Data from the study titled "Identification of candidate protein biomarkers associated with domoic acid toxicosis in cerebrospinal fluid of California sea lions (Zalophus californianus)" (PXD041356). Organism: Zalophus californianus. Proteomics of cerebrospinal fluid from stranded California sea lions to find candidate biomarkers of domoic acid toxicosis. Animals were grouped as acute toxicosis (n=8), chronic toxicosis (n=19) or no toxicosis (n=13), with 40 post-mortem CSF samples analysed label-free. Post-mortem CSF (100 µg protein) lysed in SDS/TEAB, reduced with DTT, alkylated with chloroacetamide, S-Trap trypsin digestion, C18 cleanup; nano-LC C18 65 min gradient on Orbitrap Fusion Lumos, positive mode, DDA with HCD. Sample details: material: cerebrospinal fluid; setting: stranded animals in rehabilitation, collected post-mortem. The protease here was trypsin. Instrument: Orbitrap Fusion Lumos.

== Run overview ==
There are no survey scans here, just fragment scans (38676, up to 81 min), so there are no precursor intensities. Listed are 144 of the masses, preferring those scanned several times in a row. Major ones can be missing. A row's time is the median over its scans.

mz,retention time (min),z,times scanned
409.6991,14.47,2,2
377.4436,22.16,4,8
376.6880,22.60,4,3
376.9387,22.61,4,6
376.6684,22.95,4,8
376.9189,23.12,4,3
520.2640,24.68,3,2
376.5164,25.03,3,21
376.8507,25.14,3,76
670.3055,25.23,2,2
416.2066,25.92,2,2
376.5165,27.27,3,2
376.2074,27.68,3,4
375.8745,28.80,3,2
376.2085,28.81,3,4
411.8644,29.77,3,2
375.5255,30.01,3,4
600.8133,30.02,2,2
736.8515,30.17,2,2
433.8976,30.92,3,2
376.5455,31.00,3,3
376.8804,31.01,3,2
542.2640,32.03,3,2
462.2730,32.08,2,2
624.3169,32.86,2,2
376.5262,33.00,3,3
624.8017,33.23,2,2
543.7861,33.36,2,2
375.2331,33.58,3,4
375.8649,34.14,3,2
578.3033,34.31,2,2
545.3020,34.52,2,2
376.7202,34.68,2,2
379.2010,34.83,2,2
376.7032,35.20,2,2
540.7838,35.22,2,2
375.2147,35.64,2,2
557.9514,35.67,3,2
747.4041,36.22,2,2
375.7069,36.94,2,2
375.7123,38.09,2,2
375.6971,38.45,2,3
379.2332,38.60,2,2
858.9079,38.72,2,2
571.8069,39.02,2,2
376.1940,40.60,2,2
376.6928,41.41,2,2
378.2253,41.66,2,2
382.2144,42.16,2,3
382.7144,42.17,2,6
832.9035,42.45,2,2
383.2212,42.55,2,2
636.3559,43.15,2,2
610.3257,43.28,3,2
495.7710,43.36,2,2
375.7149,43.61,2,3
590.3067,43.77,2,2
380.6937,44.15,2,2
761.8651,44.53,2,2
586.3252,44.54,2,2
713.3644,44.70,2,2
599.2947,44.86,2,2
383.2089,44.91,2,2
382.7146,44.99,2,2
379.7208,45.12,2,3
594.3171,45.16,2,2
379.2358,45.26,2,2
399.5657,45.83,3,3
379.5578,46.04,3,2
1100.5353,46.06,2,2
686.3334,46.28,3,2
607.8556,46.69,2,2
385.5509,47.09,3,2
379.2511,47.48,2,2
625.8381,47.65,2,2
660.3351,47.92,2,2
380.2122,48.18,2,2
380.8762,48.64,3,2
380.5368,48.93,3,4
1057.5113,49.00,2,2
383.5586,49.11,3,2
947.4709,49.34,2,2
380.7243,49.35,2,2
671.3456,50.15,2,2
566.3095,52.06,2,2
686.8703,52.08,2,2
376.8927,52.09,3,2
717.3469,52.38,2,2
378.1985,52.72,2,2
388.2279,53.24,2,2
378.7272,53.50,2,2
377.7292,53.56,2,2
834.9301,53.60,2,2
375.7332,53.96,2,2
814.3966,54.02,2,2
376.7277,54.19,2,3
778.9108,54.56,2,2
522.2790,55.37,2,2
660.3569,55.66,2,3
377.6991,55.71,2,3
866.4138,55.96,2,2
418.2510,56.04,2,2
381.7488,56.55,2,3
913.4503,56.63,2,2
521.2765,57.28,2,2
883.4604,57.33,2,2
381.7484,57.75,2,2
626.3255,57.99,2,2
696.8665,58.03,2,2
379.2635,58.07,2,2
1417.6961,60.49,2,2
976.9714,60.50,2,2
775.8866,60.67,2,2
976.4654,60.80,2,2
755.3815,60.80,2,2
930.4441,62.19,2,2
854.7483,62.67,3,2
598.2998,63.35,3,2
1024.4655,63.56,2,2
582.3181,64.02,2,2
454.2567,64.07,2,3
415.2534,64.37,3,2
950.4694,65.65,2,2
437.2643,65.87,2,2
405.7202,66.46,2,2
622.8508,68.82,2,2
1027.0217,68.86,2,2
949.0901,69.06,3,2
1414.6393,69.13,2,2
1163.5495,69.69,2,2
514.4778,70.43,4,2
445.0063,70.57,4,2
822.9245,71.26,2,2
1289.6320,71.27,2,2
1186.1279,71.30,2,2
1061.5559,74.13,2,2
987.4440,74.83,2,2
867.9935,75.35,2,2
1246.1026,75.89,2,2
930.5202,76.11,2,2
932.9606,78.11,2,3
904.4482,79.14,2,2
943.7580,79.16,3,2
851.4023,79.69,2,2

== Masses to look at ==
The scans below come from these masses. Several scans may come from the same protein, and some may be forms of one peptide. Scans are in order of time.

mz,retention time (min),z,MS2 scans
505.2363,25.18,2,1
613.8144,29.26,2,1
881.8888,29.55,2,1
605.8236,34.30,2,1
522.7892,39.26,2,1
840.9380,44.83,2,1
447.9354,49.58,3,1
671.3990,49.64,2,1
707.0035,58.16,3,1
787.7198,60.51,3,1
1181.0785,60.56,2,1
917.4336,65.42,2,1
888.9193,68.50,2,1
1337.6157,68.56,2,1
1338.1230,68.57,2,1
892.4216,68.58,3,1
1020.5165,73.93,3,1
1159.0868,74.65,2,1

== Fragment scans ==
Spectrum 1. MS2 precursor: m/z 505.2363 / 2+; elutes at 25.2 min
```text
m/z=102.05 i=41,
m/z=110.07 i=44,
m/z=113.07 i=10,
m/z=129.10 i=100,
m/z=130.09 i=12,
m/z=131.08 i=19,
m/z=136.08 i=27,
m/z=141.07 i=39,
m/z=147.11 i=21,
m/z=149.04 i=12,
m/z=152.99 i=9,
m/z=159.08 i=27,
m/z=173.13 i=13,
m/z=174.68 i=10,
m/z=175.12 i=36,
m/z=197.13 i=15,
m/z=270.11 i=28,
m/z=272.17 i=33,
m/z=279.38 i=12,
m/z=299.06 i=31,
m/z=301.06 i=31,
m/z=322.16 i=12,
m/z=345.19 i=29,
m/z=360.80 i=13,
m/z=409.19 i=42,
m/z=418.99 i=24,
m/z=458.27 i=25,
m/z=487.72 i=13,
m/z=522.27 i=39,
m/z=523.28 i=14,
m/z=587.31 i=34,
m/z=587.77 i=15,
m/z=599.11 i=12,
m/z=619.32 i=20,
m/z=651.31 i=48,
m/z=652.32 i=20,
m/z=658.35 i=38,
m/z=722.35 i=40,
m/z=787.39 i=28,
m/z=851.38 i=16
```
Assigned peaks:
- 175.12: y1
- 322.16: y2
- 409.19: y3
- 522.27: y4
- 651.31: y5
- 722.35: y6
- 851.38: y7
- 159.08: b2
- 345.19: y3-CH4SO
- 458.27: y4-CH4SO
- 587.31: y5-CH4SO
- 658.35: y6-CH4SO
- 787.39: y7-CH4SO
- 141.07: b2-H2O
- 270.11: b3-H2O
- 131.08: a2
- 102.05: immonium E
Leading candidate: GTEAELSM(+15.99)R (0.99)

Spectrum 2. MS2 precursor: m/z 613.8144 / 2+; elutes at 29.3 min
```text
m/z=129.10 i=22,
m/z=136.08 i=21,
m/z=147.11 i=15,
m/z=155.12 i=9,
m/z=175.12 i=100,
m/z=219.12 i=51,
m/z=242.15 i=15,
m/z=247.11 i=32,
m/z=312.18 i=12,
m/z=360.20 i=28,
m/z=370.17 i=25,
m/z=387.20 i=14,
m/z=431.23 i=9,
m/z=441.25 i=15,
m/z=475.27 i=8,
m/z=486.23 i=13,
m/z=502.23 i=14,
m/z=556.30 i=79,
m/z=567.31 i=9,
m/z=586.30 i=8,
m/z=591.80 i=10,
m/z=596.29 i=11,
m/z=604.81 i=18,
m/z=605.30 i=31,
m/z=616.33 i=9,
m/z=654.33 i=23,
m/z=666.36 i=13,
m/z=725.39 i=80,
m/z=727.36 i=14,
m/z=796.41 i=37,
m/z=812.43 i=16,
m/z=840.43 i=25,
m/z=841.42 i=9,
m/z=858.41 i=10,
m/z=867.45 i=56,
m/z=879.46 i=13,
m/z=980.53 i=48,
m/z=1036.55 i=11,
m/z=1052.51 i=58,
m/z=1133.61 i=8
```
Assigned peaks:
- 175.12: y1
- 312.18: y2
- 654.33: y6
- 796.41: y8
- 867.45: y9
- 980.53: y10
- 247.11: b2
- 360.20: b3
- 431.23: b4
- 1052.51: b11
- 219.12: a2
- 604.81: precursor-H2O 2+
- 605.30: precursor-NH3 2+
Leading candidate: M(+15.99)VLAAAGGVEHR (0.90)

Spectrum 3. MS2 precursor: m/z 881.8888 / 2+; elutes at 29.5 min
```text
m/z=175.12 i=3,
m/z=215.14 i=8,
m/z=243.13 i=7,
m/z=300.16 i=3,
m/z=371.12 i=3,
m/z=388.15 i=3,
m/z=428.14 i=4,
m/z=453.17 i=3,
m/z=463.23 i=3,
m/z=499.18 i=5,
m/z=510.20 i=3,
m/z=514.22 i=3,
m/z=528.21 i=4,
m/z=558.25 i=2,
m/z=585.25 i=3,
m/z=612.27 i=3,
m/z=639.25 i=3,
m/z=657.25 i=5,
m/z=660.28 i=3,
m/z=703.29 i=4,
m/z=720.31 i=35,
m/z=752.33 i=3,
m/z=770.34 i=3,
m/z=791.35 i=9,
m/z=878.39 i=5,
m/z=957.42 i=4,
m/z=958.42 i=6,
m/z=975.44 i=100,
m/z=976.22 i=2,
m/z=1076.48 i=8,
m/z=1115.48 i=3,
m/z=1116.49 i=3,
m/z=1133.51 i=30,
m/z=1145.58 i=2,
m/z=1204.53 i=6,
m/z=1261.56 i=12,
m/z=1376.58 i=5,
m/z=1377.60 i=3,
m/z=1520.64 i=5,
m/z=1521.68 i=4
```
Assigned peaks:
- 175.12: y1
- 463.23: y5
- 720.31: y7
- 791.35: y8
- 878.39: y9
- 975.44: y10
- 1076.48: y11
- 1133.51: y12
- 1204.53: y13
- 1261.56: y14
- 1376.58: y15
- 1520.64: y17
- 243.13: b2
- 300.16: b3
- 703.29: y7-NH3
- 957.42: y10-H2O
- 958.42: y10-NH3
- 1115.48: y12-H2O
- 1116.49: y12-NH3
- 558.25: y12-H2O 2+
- 612.27: b7-H2O
- 770.34: b9-H2O
- 215.14: a2
Leading candidate: IEGSN(+0.98)GAGTPSAPC(+57.02)GSGSR (0.99)

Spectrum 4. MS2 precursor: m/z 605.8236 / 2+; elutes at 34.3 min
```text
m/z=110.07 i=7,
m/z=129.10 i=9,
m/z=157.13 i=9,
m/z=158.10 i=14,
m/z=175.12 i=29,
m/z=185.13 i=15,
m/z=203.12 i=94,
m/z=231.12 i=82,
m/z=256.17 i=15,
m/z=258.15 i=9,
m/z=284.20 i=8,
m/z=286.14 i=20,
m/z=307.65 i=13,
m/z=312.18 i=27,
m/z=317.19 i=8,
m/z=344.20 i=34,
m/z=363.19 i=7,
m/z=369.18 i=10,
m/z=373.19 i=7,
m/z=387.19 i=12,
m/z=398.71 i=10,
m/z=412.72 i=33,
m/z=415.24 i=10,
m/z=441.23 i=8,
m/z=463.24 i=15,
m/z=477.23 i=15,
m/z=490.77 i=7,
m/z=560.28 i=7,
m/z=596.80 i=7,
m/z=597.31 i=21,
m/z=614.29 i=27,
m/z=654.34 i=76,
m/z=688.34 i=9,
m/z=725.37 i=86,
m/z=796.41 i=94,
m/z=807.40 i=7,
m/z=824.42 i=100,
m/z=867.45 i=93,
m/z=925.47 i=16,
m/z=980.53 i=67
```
Relative to scan 2, the neutral mass is about 15.98 Da lighter. Recurring here: that scan's y1, y2, y6, y8, y9 and y10. Shifted by that mass: scan 2's b4 to 415.24.
Assigned peaks:
- 175.12: y1
- 312.18: y2
- 441.23: y3
- 597.31: y5
- 654.34: y6
- 725.37: y7
- 363.19: y7 2+
- 796.41: y8
- 398.71: y8 2+
- 867.45: y9
- 980.53: y10
- 490.77: y10 2+
- 231.12: b2
- 344.20: b3
- 415.24: b4
- 203.12: a2
- 157.13: LA-CO internal
- 185.13: LA internal
- 256.17: LAA internal
- 284.20: VLA internal
- 286.14: GVE internal
- 110.07: immonium H
Leading candidate: MVLAAAGGVEHR (0.99)

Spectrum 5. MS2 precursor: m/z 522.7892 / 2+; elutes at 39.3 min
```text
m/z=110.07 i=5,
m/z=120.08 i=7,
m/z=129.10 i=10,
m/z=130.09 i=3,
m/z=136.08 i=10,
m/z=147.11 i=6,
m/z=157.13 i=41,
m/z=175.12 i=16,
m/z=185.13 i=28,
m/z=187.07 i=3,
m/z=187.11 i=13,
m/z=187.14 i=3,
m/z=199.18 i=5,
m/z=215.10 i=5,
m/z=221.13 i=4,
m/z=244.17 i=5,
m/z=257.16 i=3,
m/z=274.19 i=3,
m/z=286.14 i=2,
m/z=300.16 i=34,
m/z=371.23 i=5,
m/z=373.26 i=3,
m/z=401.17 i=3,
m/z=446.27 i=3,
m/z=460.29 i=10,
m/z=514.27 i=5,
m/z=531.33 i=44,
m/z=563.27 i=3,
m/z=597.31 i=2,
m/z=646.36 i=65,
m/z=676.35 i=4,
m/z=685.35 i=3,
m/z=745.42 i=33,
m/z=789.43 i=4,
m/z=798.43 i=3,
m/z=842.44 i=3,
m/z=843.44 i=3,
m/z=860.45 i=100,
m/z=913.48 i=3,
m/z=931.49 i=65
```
Assigned peaks:
- 175.12: y1
- 274.19: y2
- 373.26: y3
- 460.29: y4
- 531.33: y5
- 646.36: y6
- 745.42: y7
- 860.45: y8
- 931.49: y9
- 185.13: b2
- 300.16: b3
- 257.16: y2-NH3
- 842.44: y8-H2O
- 913.48: y9-H2O
- 157.13: a2
- 514.27: precursor-NH3 2+
- 187.07: AD internal
- 187.11: SV internal
- 215.10: DV internal
- 286.14: ADV internal
- 401.17: ADVD internal
Leading candidate: IADVDASVVR (0.99)

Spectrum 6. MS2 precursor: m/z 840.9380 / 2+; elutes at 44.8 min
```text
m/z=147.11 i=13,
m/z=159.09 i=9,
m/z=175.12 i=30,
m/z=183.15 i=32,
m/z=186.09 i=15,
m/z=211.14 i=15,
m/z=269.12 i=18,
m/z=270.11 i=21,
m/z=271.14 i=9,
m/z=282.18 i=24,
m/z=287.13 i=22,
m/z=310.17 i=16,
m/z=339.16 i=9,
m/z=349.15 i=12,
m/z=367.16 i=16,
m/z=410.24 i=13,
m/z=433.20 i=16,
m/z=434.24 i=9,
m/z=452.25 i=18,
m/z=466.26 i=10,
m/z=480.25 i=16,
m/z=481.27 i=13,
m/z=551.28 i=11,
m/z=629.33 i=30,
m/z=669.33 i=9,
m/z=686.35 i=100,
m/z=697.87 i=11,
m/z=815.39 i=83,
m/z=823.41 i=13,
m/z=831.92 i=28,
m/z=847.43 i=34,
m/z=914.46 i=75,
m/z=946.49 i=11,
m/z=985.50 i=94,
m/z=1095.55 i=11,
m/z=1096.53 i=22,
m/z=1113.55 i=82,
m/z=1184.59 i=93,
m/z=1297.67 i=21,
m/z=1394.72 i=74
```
Assigned peaks:
- 175.12: y1
- 629.33: y6
- 686.35: y7
- 815.39: y8
- 914.46: y9
- 985.50: y10
- 1113.55: y11
- 1184.59: y12
- 1297.67: y13
- 1394.72: y14
- 697.87: y14 2+
- 186.09: b2
- 287.13: b3
- 669.33: y7-NH3
- 1095.55: y11-H2O
- 1096.53: y11-NH3
- 269.12: b3-H2O
- 270.11: b3-NH3
- 367.16: b4-NH3
- 480.25: b5-NH3
- 551.28: b6-NH3
- 831.92: precursor-H2O 2+
- 183.15: PL-CO internal
- 211.14: PL internal
- 271.14: AQA internal
- 282.18: PLA internal
- 410.24: PLAQ internal
- 481.27: PLAQA internal
Leading candidate: QGTPLAQAVEGPSGNVR (0.99)

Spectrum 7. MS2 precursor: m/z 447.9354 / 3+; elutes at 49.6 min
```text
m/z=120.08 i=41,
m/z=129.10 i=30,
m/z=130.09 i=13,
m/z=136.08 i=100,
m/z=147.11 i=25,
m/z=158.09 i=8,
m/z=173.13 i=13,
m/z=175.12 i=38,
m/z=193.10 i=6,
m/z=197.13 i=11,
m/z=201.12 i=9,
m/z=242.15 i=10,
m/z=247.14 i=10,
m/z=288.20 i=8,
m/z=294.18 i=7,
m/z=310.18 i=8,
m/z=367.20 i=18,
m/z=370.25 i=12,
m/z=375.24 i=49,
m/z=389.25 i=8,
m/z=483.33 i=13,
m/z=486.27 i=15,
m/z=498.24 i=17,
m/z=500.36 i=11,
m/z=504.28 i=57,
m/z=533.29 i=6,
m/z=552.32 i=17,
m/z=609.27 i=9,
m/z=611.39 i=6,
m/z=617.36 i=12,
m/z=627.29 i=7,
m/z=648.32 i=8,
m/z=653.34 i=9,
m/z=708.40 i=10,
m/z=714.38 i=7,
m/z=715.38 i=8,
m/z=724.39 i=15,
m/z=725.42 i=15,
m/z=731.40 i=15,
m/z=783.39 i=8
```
Assigned peaks:
- 175.12: y1
- 288.20: y2
- 375.24: y3
- 504.28: y4
- 617.36: y5
- 731.40: y6
- 370.25: b3
- 483.33: b4
- 611.39: b5
- 158.09: y1-NH3
- 486.27: y4-H2O
- 714.38: y6-NH3
- 708.40: b6-NH3
Leading candidate: KLQLQNLESLR (0.99)
Apparently also in the isolation window: KFLYYEMGYK, charge 3, m/z 447.89; its peaks: y1 147.11, y2 310.18, y3 367.20, b3 389.25, y4 498.24, b4 552.32, b5 715.38

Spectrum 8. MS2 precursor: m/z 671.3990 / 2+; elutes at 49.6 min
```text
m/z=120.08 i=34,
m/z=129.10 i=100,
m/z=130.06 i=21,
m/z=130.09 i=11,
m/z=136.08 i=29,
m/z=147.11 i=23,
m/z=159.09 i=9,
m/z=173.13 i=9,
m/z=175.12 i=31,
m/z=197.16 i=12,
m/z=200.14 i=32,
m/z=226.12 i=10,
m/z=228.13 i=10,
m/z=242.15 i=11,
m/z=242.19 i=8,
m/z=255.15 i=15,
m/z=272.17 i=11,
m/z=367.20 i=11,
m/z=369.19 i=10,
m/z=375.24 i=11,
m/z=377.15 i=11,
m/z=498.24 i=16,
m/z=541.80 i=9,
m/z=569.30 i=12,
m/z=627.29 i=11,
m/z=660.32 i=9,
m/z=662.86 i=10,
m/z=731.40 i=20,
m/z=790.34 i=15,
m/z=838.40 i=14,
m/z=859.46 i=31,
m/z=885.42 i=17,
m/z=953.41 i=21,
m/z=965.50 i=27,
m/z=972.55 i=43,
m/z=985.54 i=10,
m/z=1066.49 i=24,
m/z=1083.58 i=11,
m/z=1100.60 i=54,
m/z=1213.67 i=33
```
The same neutral mass as scan 7, at another charge and at about the same time. The peaks in common include that scan's y1, y3 and y6.
Assigned peaks:
- 175.12: y1
- 375.24: y3
- 731.40: y6
- 859.46: y7
- 972.55: y8
- 1100.60: y9
- 242.19: b2
- 1083.58: y9-NH3
- 541.80: y9-H2O 2+
Leading candidate: KLQLQNLESLR (0.99)
Apparently also in the isolation window: KFLYYEMGYK, charge 2, m/z 671.34; its peaks: y1 147.11, y3 367.20, y4 498.24, y6 790.34, y7 953.41, y8 1066.49

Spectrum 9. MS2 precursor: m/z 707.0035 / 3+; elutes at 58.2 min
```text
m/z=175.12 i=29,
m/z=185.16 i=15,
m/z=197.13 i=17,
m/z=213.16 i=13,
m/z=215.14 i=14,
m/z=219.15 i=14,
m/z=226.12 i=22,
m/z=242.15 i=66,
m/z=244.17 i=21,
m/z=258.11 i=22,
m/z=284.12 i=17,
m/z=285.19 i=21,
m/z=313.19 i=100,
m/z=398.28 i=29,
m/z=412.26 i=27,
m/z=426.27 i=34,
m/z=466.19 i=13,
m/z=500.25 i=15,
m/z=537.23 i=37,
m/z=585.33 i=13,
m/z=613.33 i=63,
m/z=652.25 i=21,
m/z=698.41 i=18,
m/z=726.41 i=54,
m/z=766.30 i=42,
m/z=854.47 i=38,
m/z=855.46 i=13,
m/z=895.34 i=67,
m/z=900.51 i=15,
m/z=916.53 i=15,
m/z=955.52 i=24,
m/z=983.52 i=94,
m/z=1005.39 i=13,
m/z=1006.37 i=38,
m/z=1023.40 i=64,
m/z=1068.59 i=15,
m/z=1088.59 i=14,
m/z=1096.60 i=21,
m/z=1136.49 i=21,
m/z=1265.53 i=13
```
Assigned peaks:
- 175.12: y1
- 466.19: y3
- 537.23: y4
- 652.25: y5
- 766.30: y6
- 895.34: y7
- 1023.40: y8
- 1136.49: y9
- 1265.53: y10
- 500.25: b4
- 613.33: b5
- 726.41: b6
- 854.47: b7
- 983.52: b8
- 1096.60: b9
- 1005.39: y8-H2O
- 1006.37: y8-NH3
- 585.33: a5
- 955.52: a8
- 185.16: VI-CO internal
- 213.16: VI internal
- 242.15: LQ internal
- 258.11: QE internal
Leading candidate: ERDVILQELQENDAC(+57.02)MR (0.99)

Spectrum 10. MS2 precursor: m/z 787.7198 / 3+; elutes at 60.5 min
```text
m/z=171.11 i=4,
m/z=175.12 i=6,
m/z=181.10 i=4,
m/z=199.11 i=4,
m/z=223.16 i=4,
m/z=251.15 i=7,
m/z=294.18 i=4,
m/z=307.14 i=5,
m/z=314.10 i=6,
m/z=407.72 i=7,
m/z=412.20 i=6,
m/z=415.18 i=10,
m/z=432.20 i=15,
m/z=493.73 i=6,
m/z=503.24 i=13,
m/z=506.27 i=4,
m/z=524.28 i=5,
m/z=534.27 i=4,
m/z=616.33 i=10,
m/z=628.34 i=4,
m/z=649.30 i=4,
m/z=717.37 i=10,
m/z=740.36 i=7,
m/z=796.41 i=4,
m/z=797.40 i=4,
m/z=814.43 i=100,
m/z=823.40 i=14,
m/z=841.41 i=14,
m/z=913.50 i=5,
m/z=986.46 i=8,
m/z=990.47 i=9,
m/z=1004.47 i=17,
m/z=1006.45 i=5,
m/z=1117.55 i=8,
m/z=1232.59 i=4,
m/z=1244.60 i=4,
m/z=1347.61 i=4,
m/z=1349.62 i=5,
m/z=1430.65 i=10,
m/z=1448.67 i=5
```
Assigned peaks:
- 175.12: y1
- 432.20: y3
- 503.24: y4
- 616.33: y5
- 717.37: y6
- 814.43: y7
- 407.72: y7 2+
- 913.50: y8
- 1244.60: y11
- 251.15: b2
- 524.28: b5
- 740.36: b7
- 841.41: b8
- 1004.47: b9
- 1117.55: b10
- 1232.59: b11
- 1347.61: b12
- 1448.67: b13
- 415.18: y3-NH3
- 796.41: y7-H2O
- 797.40: y7-NH3
- 506.27: b5-H2O
- 823.40: b8-H2O
- 412.20: b8-H2O 2+
- 986.46: b9-H2O
- 493.73: b9-H2O 2+
- 1430.65: b13-H2O
- 223.16: a2
- 171.11: PT-CO internal
- 181.10: PT-H2O internal
- 199.11: PT internal
Leading candidate: HLSSVSETYLDDTVPTLAPC(+57.02)R (0.99)

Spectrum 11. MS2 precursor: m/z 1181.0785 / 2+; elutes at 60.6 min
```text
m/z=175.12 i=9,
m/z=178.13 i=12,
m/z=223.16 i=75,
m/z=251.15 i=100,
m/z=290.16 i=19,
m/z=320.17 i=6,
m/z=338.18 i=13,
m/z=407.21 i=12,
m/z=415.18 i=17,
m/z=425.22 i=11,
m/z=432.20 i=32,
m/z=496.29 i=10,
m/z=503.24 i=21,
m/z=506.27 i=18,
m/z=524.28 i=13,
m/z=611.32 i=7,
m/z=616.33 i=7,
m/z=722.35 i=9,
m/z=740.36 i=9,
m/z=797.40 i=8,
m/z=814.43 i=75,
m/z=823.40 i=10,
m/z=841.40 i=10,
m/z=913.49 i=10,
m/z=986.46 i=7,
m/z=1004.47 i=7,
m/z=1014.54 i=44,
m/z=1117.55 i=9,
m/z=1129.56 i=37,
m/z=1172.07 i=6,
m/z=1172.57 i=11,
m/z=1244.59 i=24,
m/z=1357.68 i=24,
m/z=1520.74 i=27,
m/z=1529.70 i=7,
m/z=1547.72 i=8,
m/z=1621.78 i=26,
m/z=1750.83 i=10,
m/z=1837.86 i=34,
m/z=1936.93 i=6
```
Same neutral mass as scan 10, at another charge and at about the same time. The peaks in common include scan 10's b10, y1, y3, y4, y5, y7, y8 and y11.
Assigned peaks:
- 175.12: y1
- 432.20: y3
- 503.24: y4
- 616.33: y5
- 814.43: y7
- 913.49: y8
- 1014.54: y9
- 1129.56: y10
- 1244.59: y11
- 1357.68: y12
- 1520.74: y13
- 1621.78: y14
- 1750.83: y15
- 1837.86: y16
- 1936.93: y17
- 251.15: b2
- 338.18: b3
- 425.22: b4
- 524.28: b5
- 611.32: b6
- 740.36: b7
- 841.40: b8
- 1004.47: b9
- 1117.55: b10
- 1547.72: b14
- 415.18: y3-NH3
- 797.40: y7-NH3
- 320.17: b3-H2O
- 407.21: b4-H2O
- 506.27: b5-H2O
- 722.35: b7-H2O
- 823.40: b8-H2O
- 986.46: b9-H2O
- 1529.70: b14-H2O
- 223.16: a2
- 496.29: a5
- 1172.07: precursor-H2O 2+
- 1172.57: precursor-NH3 2+
Leading candidate: HLSSVSETYLDDTVPTLAPC(+57.02)R (0.99)

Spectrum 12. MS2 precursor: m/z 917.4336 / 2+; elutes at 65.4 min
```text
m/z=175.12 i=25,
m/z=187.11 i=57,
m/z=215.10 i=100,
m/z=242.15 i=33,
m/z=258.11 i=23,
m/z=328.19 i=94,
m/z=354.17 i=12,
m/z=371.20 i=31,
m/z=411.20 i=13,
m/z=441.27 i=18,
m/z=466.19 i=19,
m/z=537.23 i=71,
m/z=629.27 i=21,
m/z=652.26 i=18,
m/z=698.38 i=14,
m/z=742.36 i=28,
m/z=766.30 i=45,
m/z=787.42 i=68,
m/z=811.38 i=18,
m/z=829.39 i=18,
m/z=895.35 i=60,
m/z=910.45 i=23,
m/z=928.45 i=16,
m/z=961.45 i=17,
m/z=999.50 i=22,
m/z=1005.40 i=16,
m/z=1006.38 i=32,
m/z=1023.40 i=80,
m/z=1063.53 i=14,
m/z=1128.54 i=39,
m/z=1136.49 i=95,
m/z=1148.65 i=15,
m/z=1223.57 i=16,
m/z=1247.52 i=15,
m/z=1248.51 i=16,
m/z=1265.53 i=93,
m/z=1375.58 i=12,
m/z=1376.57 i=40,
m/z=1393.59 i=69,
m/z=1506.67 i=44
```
Relative to scan 9, this peptide measures about 285.14 Da lighter. The peaks in common include that scan's y3, y4, y5, y6, y7, y8, y9 and y10. Shifted by that mass: that scan's b4 to 215.10 (b2 here), b5 to 328.19 (b3 here), b6 to 441.27 (b4 here), b8 to 698.38 (b6 here).
Assigned peaks:
- 175.12: y1
- 466.19: y3
- 537.23: y4
- 652.26: y5
- 766.30: y6
- 895.35: y7
- 1023.40: y8
- 1136.49: y9
- 1265.53: y10
- 1393.59: y11
- 1506.67: y12
- 215.10: b2
- 328.19: b3
- 441.27: b4
- 698.38: b6
- 1005.40: y8-H2O
- 1006.38: y8-NH3
- 1247.52: y10-H2O
- 1248.51: y10-NH3
- 1375.58: y11-H2O
- 1376.57: y11-NH3
- 187.11: a2
- 242.15: LQ internal
- 258.11: QE internal
- 371.20: LQE internal
Leading candidate: DVILQELQENDAC(+57.02)MR (0.99)
Apparently also in the isolation window: AYHEQLSVAEITNAC(+57.02)FEPANQMVK, charge 3, m/z 917.44; its peaks: b5 629.27, b6 742.36, y7 787.42, b7 829.39, b8 928.45, b9 999.50, y9 1063.53, b10 1128.54, y10 1223.57

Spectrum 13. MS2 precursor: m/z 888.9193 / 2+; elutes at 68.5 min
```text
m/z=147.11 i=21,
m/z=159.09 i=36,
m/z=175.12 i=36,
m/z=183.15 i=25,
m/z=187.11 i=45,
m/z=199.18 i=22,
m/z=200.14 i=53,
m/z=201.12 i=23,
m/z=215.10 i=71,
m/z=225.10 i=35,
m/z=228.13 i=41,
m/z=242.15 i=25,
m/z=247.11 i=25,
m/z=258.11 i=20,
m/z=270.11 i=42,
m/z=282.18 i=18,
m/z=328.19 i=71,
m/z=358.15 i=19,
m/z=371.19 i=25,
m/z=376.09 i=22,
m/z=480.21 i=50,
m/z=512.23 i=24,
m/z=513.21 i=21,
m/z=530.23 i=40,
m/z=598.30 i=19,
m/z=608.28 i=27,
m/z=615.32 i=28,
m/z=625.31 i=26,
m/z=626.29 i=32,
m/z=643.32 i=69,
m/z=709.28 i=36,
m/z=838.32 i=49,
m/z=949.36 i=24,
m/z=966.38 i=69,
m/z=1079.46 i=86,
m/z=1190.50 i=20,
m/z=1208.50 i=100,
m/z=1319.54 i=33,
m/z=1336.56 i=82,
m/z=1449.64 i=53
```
Against scan 12, the neutral mass is about 57.03 Da lighter. Shared peaks include scan 12's b2, b3 and y1. Shifted by that mass: scan 12's y4 to 480.21, y6 to 709.28, y7 to 838.32, y8 to 966.38, y9 to 1079.46.
Assigned peaks:
- 175.12: y1
- 480.21: y4
- 709.28: y6
- 838.32: y7
- 966.38: y8
- 1079.46: y9
- 1208.50: y10
- 1336.56: y11
- 1449.64: y12
- 215.10: b2
- 328.19: b3
- 949.36: y8-NH3
- 1190.50: y10-H2O
- 1319.54: y11-NH3
- 187.11: a2
- 242.15: LQ internal
- 258.11: QE internal
- 371.19: LQE internal
Leading candidate: DVILQELQENDACMR (0.99)

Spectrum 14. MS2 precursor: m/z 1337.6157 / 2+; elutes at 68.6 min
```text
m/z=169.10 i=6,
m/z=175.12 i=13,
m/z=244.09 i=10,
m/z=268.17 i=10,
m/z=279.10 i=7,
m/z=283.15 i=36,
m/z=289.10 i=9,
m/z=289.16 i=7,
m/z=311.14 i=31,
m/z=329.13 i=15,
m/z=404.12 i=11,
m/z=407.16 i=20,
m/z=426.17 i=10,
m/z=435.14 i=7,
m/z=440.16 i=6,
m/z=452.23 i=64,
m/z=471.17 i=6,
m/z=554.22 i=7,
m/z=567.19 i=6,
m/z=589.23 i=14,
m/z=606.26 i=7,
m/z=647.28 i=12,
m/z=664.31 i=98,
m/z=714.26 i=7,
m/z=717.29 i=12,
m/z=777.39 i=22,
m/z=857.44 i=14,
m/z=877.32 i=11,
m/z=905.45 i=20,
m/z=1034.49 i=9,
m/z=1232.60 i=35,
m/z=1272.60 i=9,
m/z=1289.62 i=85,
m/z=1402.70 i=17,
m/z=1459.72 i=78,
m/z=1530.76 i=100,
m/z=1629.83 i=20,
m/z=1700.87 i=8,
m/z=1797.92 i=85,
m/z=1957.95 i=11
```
Assigned peaks:
- 175.12: y1
- 289.16: y2
- 452.23: y3
- 664.31: y5
- 777.39: y6
- 905.45: y7
- 1034.49: y8
- 1232.60: y10
- 1289.62: y11
- 1402.70: y12
- 1459.72: y13
- 1530.76: y14
- 1629.83: y15
- 1700.87: y16
- 1797.92: y17
- 1957.95: y18
- 311.14: b2
- 589.23: b4
- 717.29: b5
- 877.32: b6
- 647.28: y5-NH3
- 1272.60: y11-NH3
- 283.15: a2
- 169.10: PA internal
- 244.09: DQ internal
- 268.17: PAV internal
- 279.10: YD internal
- 289.10: QC(+57.02) internal
- 329.13: C(+57.02)PA internal
- 404.12: DQC(+57.02) internal
- 407.16: YDQ internal
- 426.17: FYD internal
- 554.22: FYDQ internal
- 567.19: YDQC(+57.02) internal
Leading candidate: YFYDQC(+57.02)PAVAGLGPTEQLPDYNR (0.99)

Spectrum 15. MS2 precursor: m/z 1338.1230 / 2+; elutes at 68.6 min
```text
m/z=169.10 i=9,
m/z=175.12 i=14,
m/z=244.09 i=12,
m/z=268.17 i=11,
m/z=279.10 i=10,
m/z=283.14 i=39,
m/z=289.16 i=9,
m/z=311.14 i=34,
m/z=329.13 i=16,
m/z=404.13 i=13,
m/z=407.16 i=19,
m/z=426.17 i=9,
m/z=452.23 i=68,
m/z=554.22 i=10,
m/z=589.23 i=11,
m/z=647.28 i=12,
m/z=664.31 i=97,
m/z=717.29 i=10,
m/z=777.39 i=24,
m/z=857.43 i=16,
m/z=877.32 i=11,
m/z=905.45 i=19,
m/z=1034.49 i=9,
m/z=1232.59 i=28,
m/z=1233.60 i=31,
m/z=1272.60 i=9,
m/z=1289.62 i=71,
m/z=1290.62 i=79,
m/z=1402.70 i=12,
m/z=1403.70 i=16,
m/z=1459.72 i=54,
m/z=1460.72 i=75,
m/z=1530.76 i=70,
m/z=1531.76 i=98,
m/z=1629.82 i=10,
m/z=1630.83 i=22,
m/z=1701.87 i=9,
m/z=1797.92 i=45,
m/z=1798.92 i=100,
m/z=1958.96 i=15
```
Assigned peaks:
- 175.12: y1
- 289.16: y2
- 452.23: y3
- 664.31: y5
- 777.39: y6
- 905.45: y7
- 1034.49: y8
- 1232.59: y10
- 1289.62: y11
- 1402.70: y12
- 1459.72: y13
- 1530.76: y14
- 1629.82: y15
- 1797.92: y17
- 311.14: b2
- 589.23: b4
- 717.29: b5
- 877.32: b6
- 647.28: y5-NH3
- 1272.60: y11-NH3
- 283.14: a2
- 169.10: PA internal
- 244.09: DQ internal
- 268.17: PAV internal
- 279.10: YD internal
- 329.13: C(+57.02)PA internal
- 404.13: DQC(+57.02) internal
- 407.16: YDQ internal
- 426.17: FYD internal
- 554.22: FYDQ internal
- 1233.60: y10 13C
- 1290.62: y11 13C
- 1403.70: y12 13C
- 1460.72: y13 13C
- 1531.76: y14 13C
- 1630.83: y15 13C
- 1798.92: y17 13C
Leading candidate: YFYDQC(+57.02)PAVAGLGPTEQLPDYNR picked at isotope +1 (0.99)

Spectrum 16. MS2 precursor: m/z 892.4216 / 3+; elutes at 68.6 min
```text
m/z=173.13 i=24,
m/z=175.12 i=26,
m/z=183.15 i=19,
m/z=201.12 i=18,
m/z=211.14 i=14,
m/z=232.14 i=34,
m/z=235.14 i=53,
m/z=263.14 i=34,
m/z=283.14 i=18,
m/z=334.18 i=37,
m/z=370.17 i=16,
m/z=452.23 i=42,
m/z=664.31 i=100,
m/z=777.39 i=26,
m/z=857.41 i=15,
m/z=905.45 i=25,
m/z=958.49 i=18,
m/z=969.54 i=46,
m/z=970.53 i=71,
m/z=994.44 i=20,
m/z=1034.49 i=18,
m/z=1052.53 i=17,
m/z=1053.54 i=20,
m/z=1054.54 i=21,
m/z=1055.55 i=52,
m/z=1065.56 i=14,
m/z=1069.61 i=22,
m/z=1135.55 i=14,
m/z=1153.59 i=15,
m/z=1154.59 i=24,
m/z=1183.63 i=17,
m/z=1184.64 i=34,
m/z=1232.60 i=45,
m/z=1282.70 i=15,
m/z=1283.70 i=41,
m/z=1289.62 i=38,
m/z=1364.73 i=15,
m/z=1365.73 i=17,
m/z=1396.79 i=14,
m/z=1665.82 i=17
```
Assigned peaks:
- 175.12: y1
- 452.23: y3
- 664.31: y5
- 777.39: y6
- 905.45: y7
- 1034.49: y8
- 1232.60: y10
- 1289.62: y11
- 283.14: a2
Leading candidate: YFYDQC(+57.02)PAVAGLGPTEQLPDYNR picked at isotope +1 (0.90)

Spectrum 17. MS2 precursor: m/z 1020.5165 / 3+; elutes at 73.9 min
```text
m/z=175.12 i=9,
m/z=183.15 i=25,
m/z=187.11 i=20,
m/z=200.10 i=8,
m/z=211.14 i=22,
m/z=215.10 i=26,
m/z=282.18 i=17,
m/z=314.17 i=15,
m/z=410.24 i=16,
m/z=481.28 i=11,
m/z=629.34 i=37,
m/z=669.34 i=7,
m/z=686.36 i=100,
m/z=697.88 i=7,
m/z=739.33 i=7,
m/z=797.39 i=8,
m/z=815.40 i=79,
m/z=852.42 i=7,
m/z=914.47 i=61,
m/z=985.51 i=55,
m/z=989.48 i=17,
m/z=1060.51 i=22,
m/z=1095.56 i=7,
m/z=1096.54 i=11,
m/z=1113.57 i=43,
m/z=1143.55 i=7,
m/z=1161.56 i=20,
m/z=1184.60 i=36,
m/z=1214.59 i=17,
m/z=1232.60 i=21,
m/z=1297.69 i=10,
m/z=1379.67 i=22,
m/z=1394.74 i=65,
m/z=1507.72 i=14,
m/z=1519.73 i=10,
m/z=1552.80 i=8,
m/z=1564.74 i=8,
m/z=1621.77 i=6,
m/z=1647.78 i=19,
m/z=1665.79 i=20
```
Against scan 6, the neutral mass is about 1378.67 Da heavier. The peaks in common include scan 6's y8, y9, y10, y11, y12, y13, y14 and y14 2+. Moved by the same mass: that scan's b2 to 1564.74 (b14 here), b3 to 1665.79 (b15 here).
Assigned peaks:
- 175.12: y1
- 629.34: y6
- 686.36: y7
- 815.40: y8
- 914.47: y9
- 985.51: y10
- 1113.57: y11
- 1184.60: y12
- 1297.69: y13
- 1394.74: y14
- 697.88: y14 2+
- 1552.80: y16
- 215.10: b2
- 314.17: b3
- 739.33: b6
- 852.42: b7
- 989.48: b8
- 1060.51: b9
- 1161.56: b10
- 1232.60: b11
- 1379.67: b12
- 1507.72: b13
- 1564.74: b14
- 1665.79: b15
- 669.34: y7-NH3
- 797.39: y8-H2O
- 1095.56: y11-H2O
- 1096.54: y11-NH3
- 1143.55: b10-H2O
- 1214.59: b11-H2O
- 1647.78: b15-H2O
- 187.11: a2
- 183.15: PL-CO internal
- 200.10: AQ internal
- 211.14: PL internal
- 282.18: PLA internal
- 410.24: PLAQ internal
- 481.28: PLAQA internal
Leading candidate: DVVFDYLHATAFQGTPLAQAVEGPSGNVR (0.99)

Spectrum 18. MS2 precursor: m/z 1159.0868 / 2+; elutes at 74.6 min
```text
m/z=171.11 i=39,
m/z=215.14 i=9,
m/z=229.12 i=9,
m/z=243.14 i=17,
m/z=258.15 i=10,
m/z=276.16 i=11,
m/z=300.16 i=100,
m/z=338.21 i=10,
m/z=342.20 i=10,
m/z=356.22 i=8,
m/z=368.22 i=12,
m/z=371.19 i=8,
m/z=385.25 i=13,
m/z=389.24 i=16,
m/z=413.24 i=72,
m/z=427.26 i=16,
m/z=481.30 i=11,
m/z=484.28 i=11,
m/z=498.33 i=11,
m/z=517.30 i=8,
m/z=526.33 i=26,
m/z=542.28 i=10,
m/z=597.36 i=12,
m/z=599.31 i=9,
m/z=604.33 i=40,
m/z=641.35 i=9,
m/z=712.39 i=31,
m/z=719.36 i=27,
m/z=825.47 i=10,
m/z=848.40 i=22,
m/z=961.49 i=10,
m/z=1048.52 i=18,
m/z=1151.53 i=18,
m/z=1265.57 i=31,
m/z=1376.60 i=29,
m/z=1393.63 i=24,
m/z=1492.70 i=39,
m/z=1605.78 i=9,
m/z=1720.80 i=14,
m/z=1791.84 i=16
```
Assigned peaks:
- 276.16: y2
- 389.24: y3
- 517.30: y4
- 604.33: y5
- 719.36: y6
- 848.40: y7
- 961.49: y8
- 1048.52: y9
- 1151.53: y10
- 1265.57: y11
- 1393.63: y12
- 1492.70: y13
- 1605.78: y14
- 1720.80: y15
- 1791.84: y16
- 171.11: b2
- 300.16: b3
- 413.24: b4
- 526.33: b5
- 597.36: b6
- 712.39: b7
- 825.47: b8
- 258.15: y2-H2O
- 1376.60: y12-NH3
- 385.25: a4
- 215.14: EL-CO internal
- 229.12: VE internal
- 243.14: EL internal
- 338.21: ELL-H2O internal
- 342.20: VEL internal
- 356.22: ELL internal
- 371.19: QIE internal
- 427.26: ELLA internal
Leading candidate: AVELLADIVQNCSLEDSQIEK (0.99)

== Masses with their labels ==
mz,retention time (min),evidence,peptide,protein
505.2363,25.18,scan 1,GTEAELSM(+15.99)R,SRCIN1
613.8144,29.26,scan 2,M(+15.99)VLAAAGGVEHR,"Cytochrome b-c1 complex subunit 1, mitochondrial (A0A6J2CDW2)"
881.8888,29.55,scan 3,IEGSN(+0.98)GAGTPSAPC(+57.02)GSGSR,SRCIN1
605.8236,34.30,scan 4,MVLAAAGGVEHR,"Cytochrome b-c1 complex subunit 1, mitochondrial (A0A6J2CDW2)"
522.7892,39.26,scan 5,IADVDASVVR,"Cytochrome b-c1 complex subunit 1, mitochondrial (A0A6J2CDW2)"
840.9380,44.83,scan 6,QGTPLAQAVEGPSGNVR,"Cytochrome b-c1 complex subunit 1, mitochondrial (A0A6J2CDW2)"
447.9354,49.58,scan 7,KLQLQNLESLR,SRCIN1
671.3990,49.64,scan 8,KLQLQNLESLR,SRCIN1
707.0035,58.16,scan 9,ERDVILQELQENDAC(+57.02)MR,"Cytochrome b-c1 complex subunit 1, mitochondrial (A0A6J2CDW2)"
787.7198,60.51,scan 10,HLSSVSETYLDDTVPTLAPC(+57.02)R,"Cytochrome b-c1 complex subunit 1, mitochondrial (A0A6J2CDW2)"
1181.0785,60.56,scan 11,HLSSVSETYLDDTVPTLAPC(+57.02)R,"Cytochrome b-c1 complex subunit 1, mitochondrial (A0A6J2CDW2)"
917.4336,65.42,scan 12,DVILQELQENDAC(+57.02)MR,"Cytochrome b-c1 complex subunit 1, mitochondrial (A0A6J2CDW2)"
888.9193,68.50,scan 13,DVILQELQENDACMR,"Cytochrome b-c1 complex subunit 1, mitochondrial (A0A6J2CDW2)"
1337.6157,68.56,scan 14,YFYDQC(+57.02)PAVAGLGPTEQLPDYNR,"Cytochrome b-c1 complex subunit 1, mitochondrial (A0A6J2CDW2)"
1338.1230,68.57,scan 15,YFYDQC(+57.02)PAVAGLGPTEQLPDYNR picked at isotope +1,"Cytochrome b-c1 complex subunit 1, mitochondrial (A0A6J2CDW2)"
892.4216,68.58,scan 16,YFYDQC(+57.02)PAVAGLGPTEQLPDYNR picked at isotope +1,"Cytochrome b-c1 complex subunit 1, mitochondrial (A0A6J2CDW2)"
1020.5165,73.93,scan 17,DVVFDYLHATAFQGTPLAQAVEGPSGNVR,"Cytochrome b-c1 complex subunit 1, mitochondrial (A0A6J2CDW2)"
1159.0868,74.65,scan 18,AVELLADIVQNCSLEDSQIEK,"Cytochrome b-c1 complex subunit 1, mitochondrial (A0A6J2CDW2)"

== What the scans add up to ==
- Scans 1, 3, 7 and 8: 3 peptides of SRC kinase signaling inhibitor 1 isoform X1 (SRCIN1, A0A6J2AVZ4). These scans cover residues 689-707, 761-771 and 776-784 of its 1312 residues.
- Scans 2, 4, 5, 6, 9, 10, 11, 12, 13, 14, 15, 16, 17 and 18: 9 peptides of Cytochrome b-c1 complex subunit 1, mitochondrial (LOC113917309, A0A6J2CDW2). These scans cover residues 144-210, 230-241, 250-270, 434-443 and 449-471 of its 481 residues.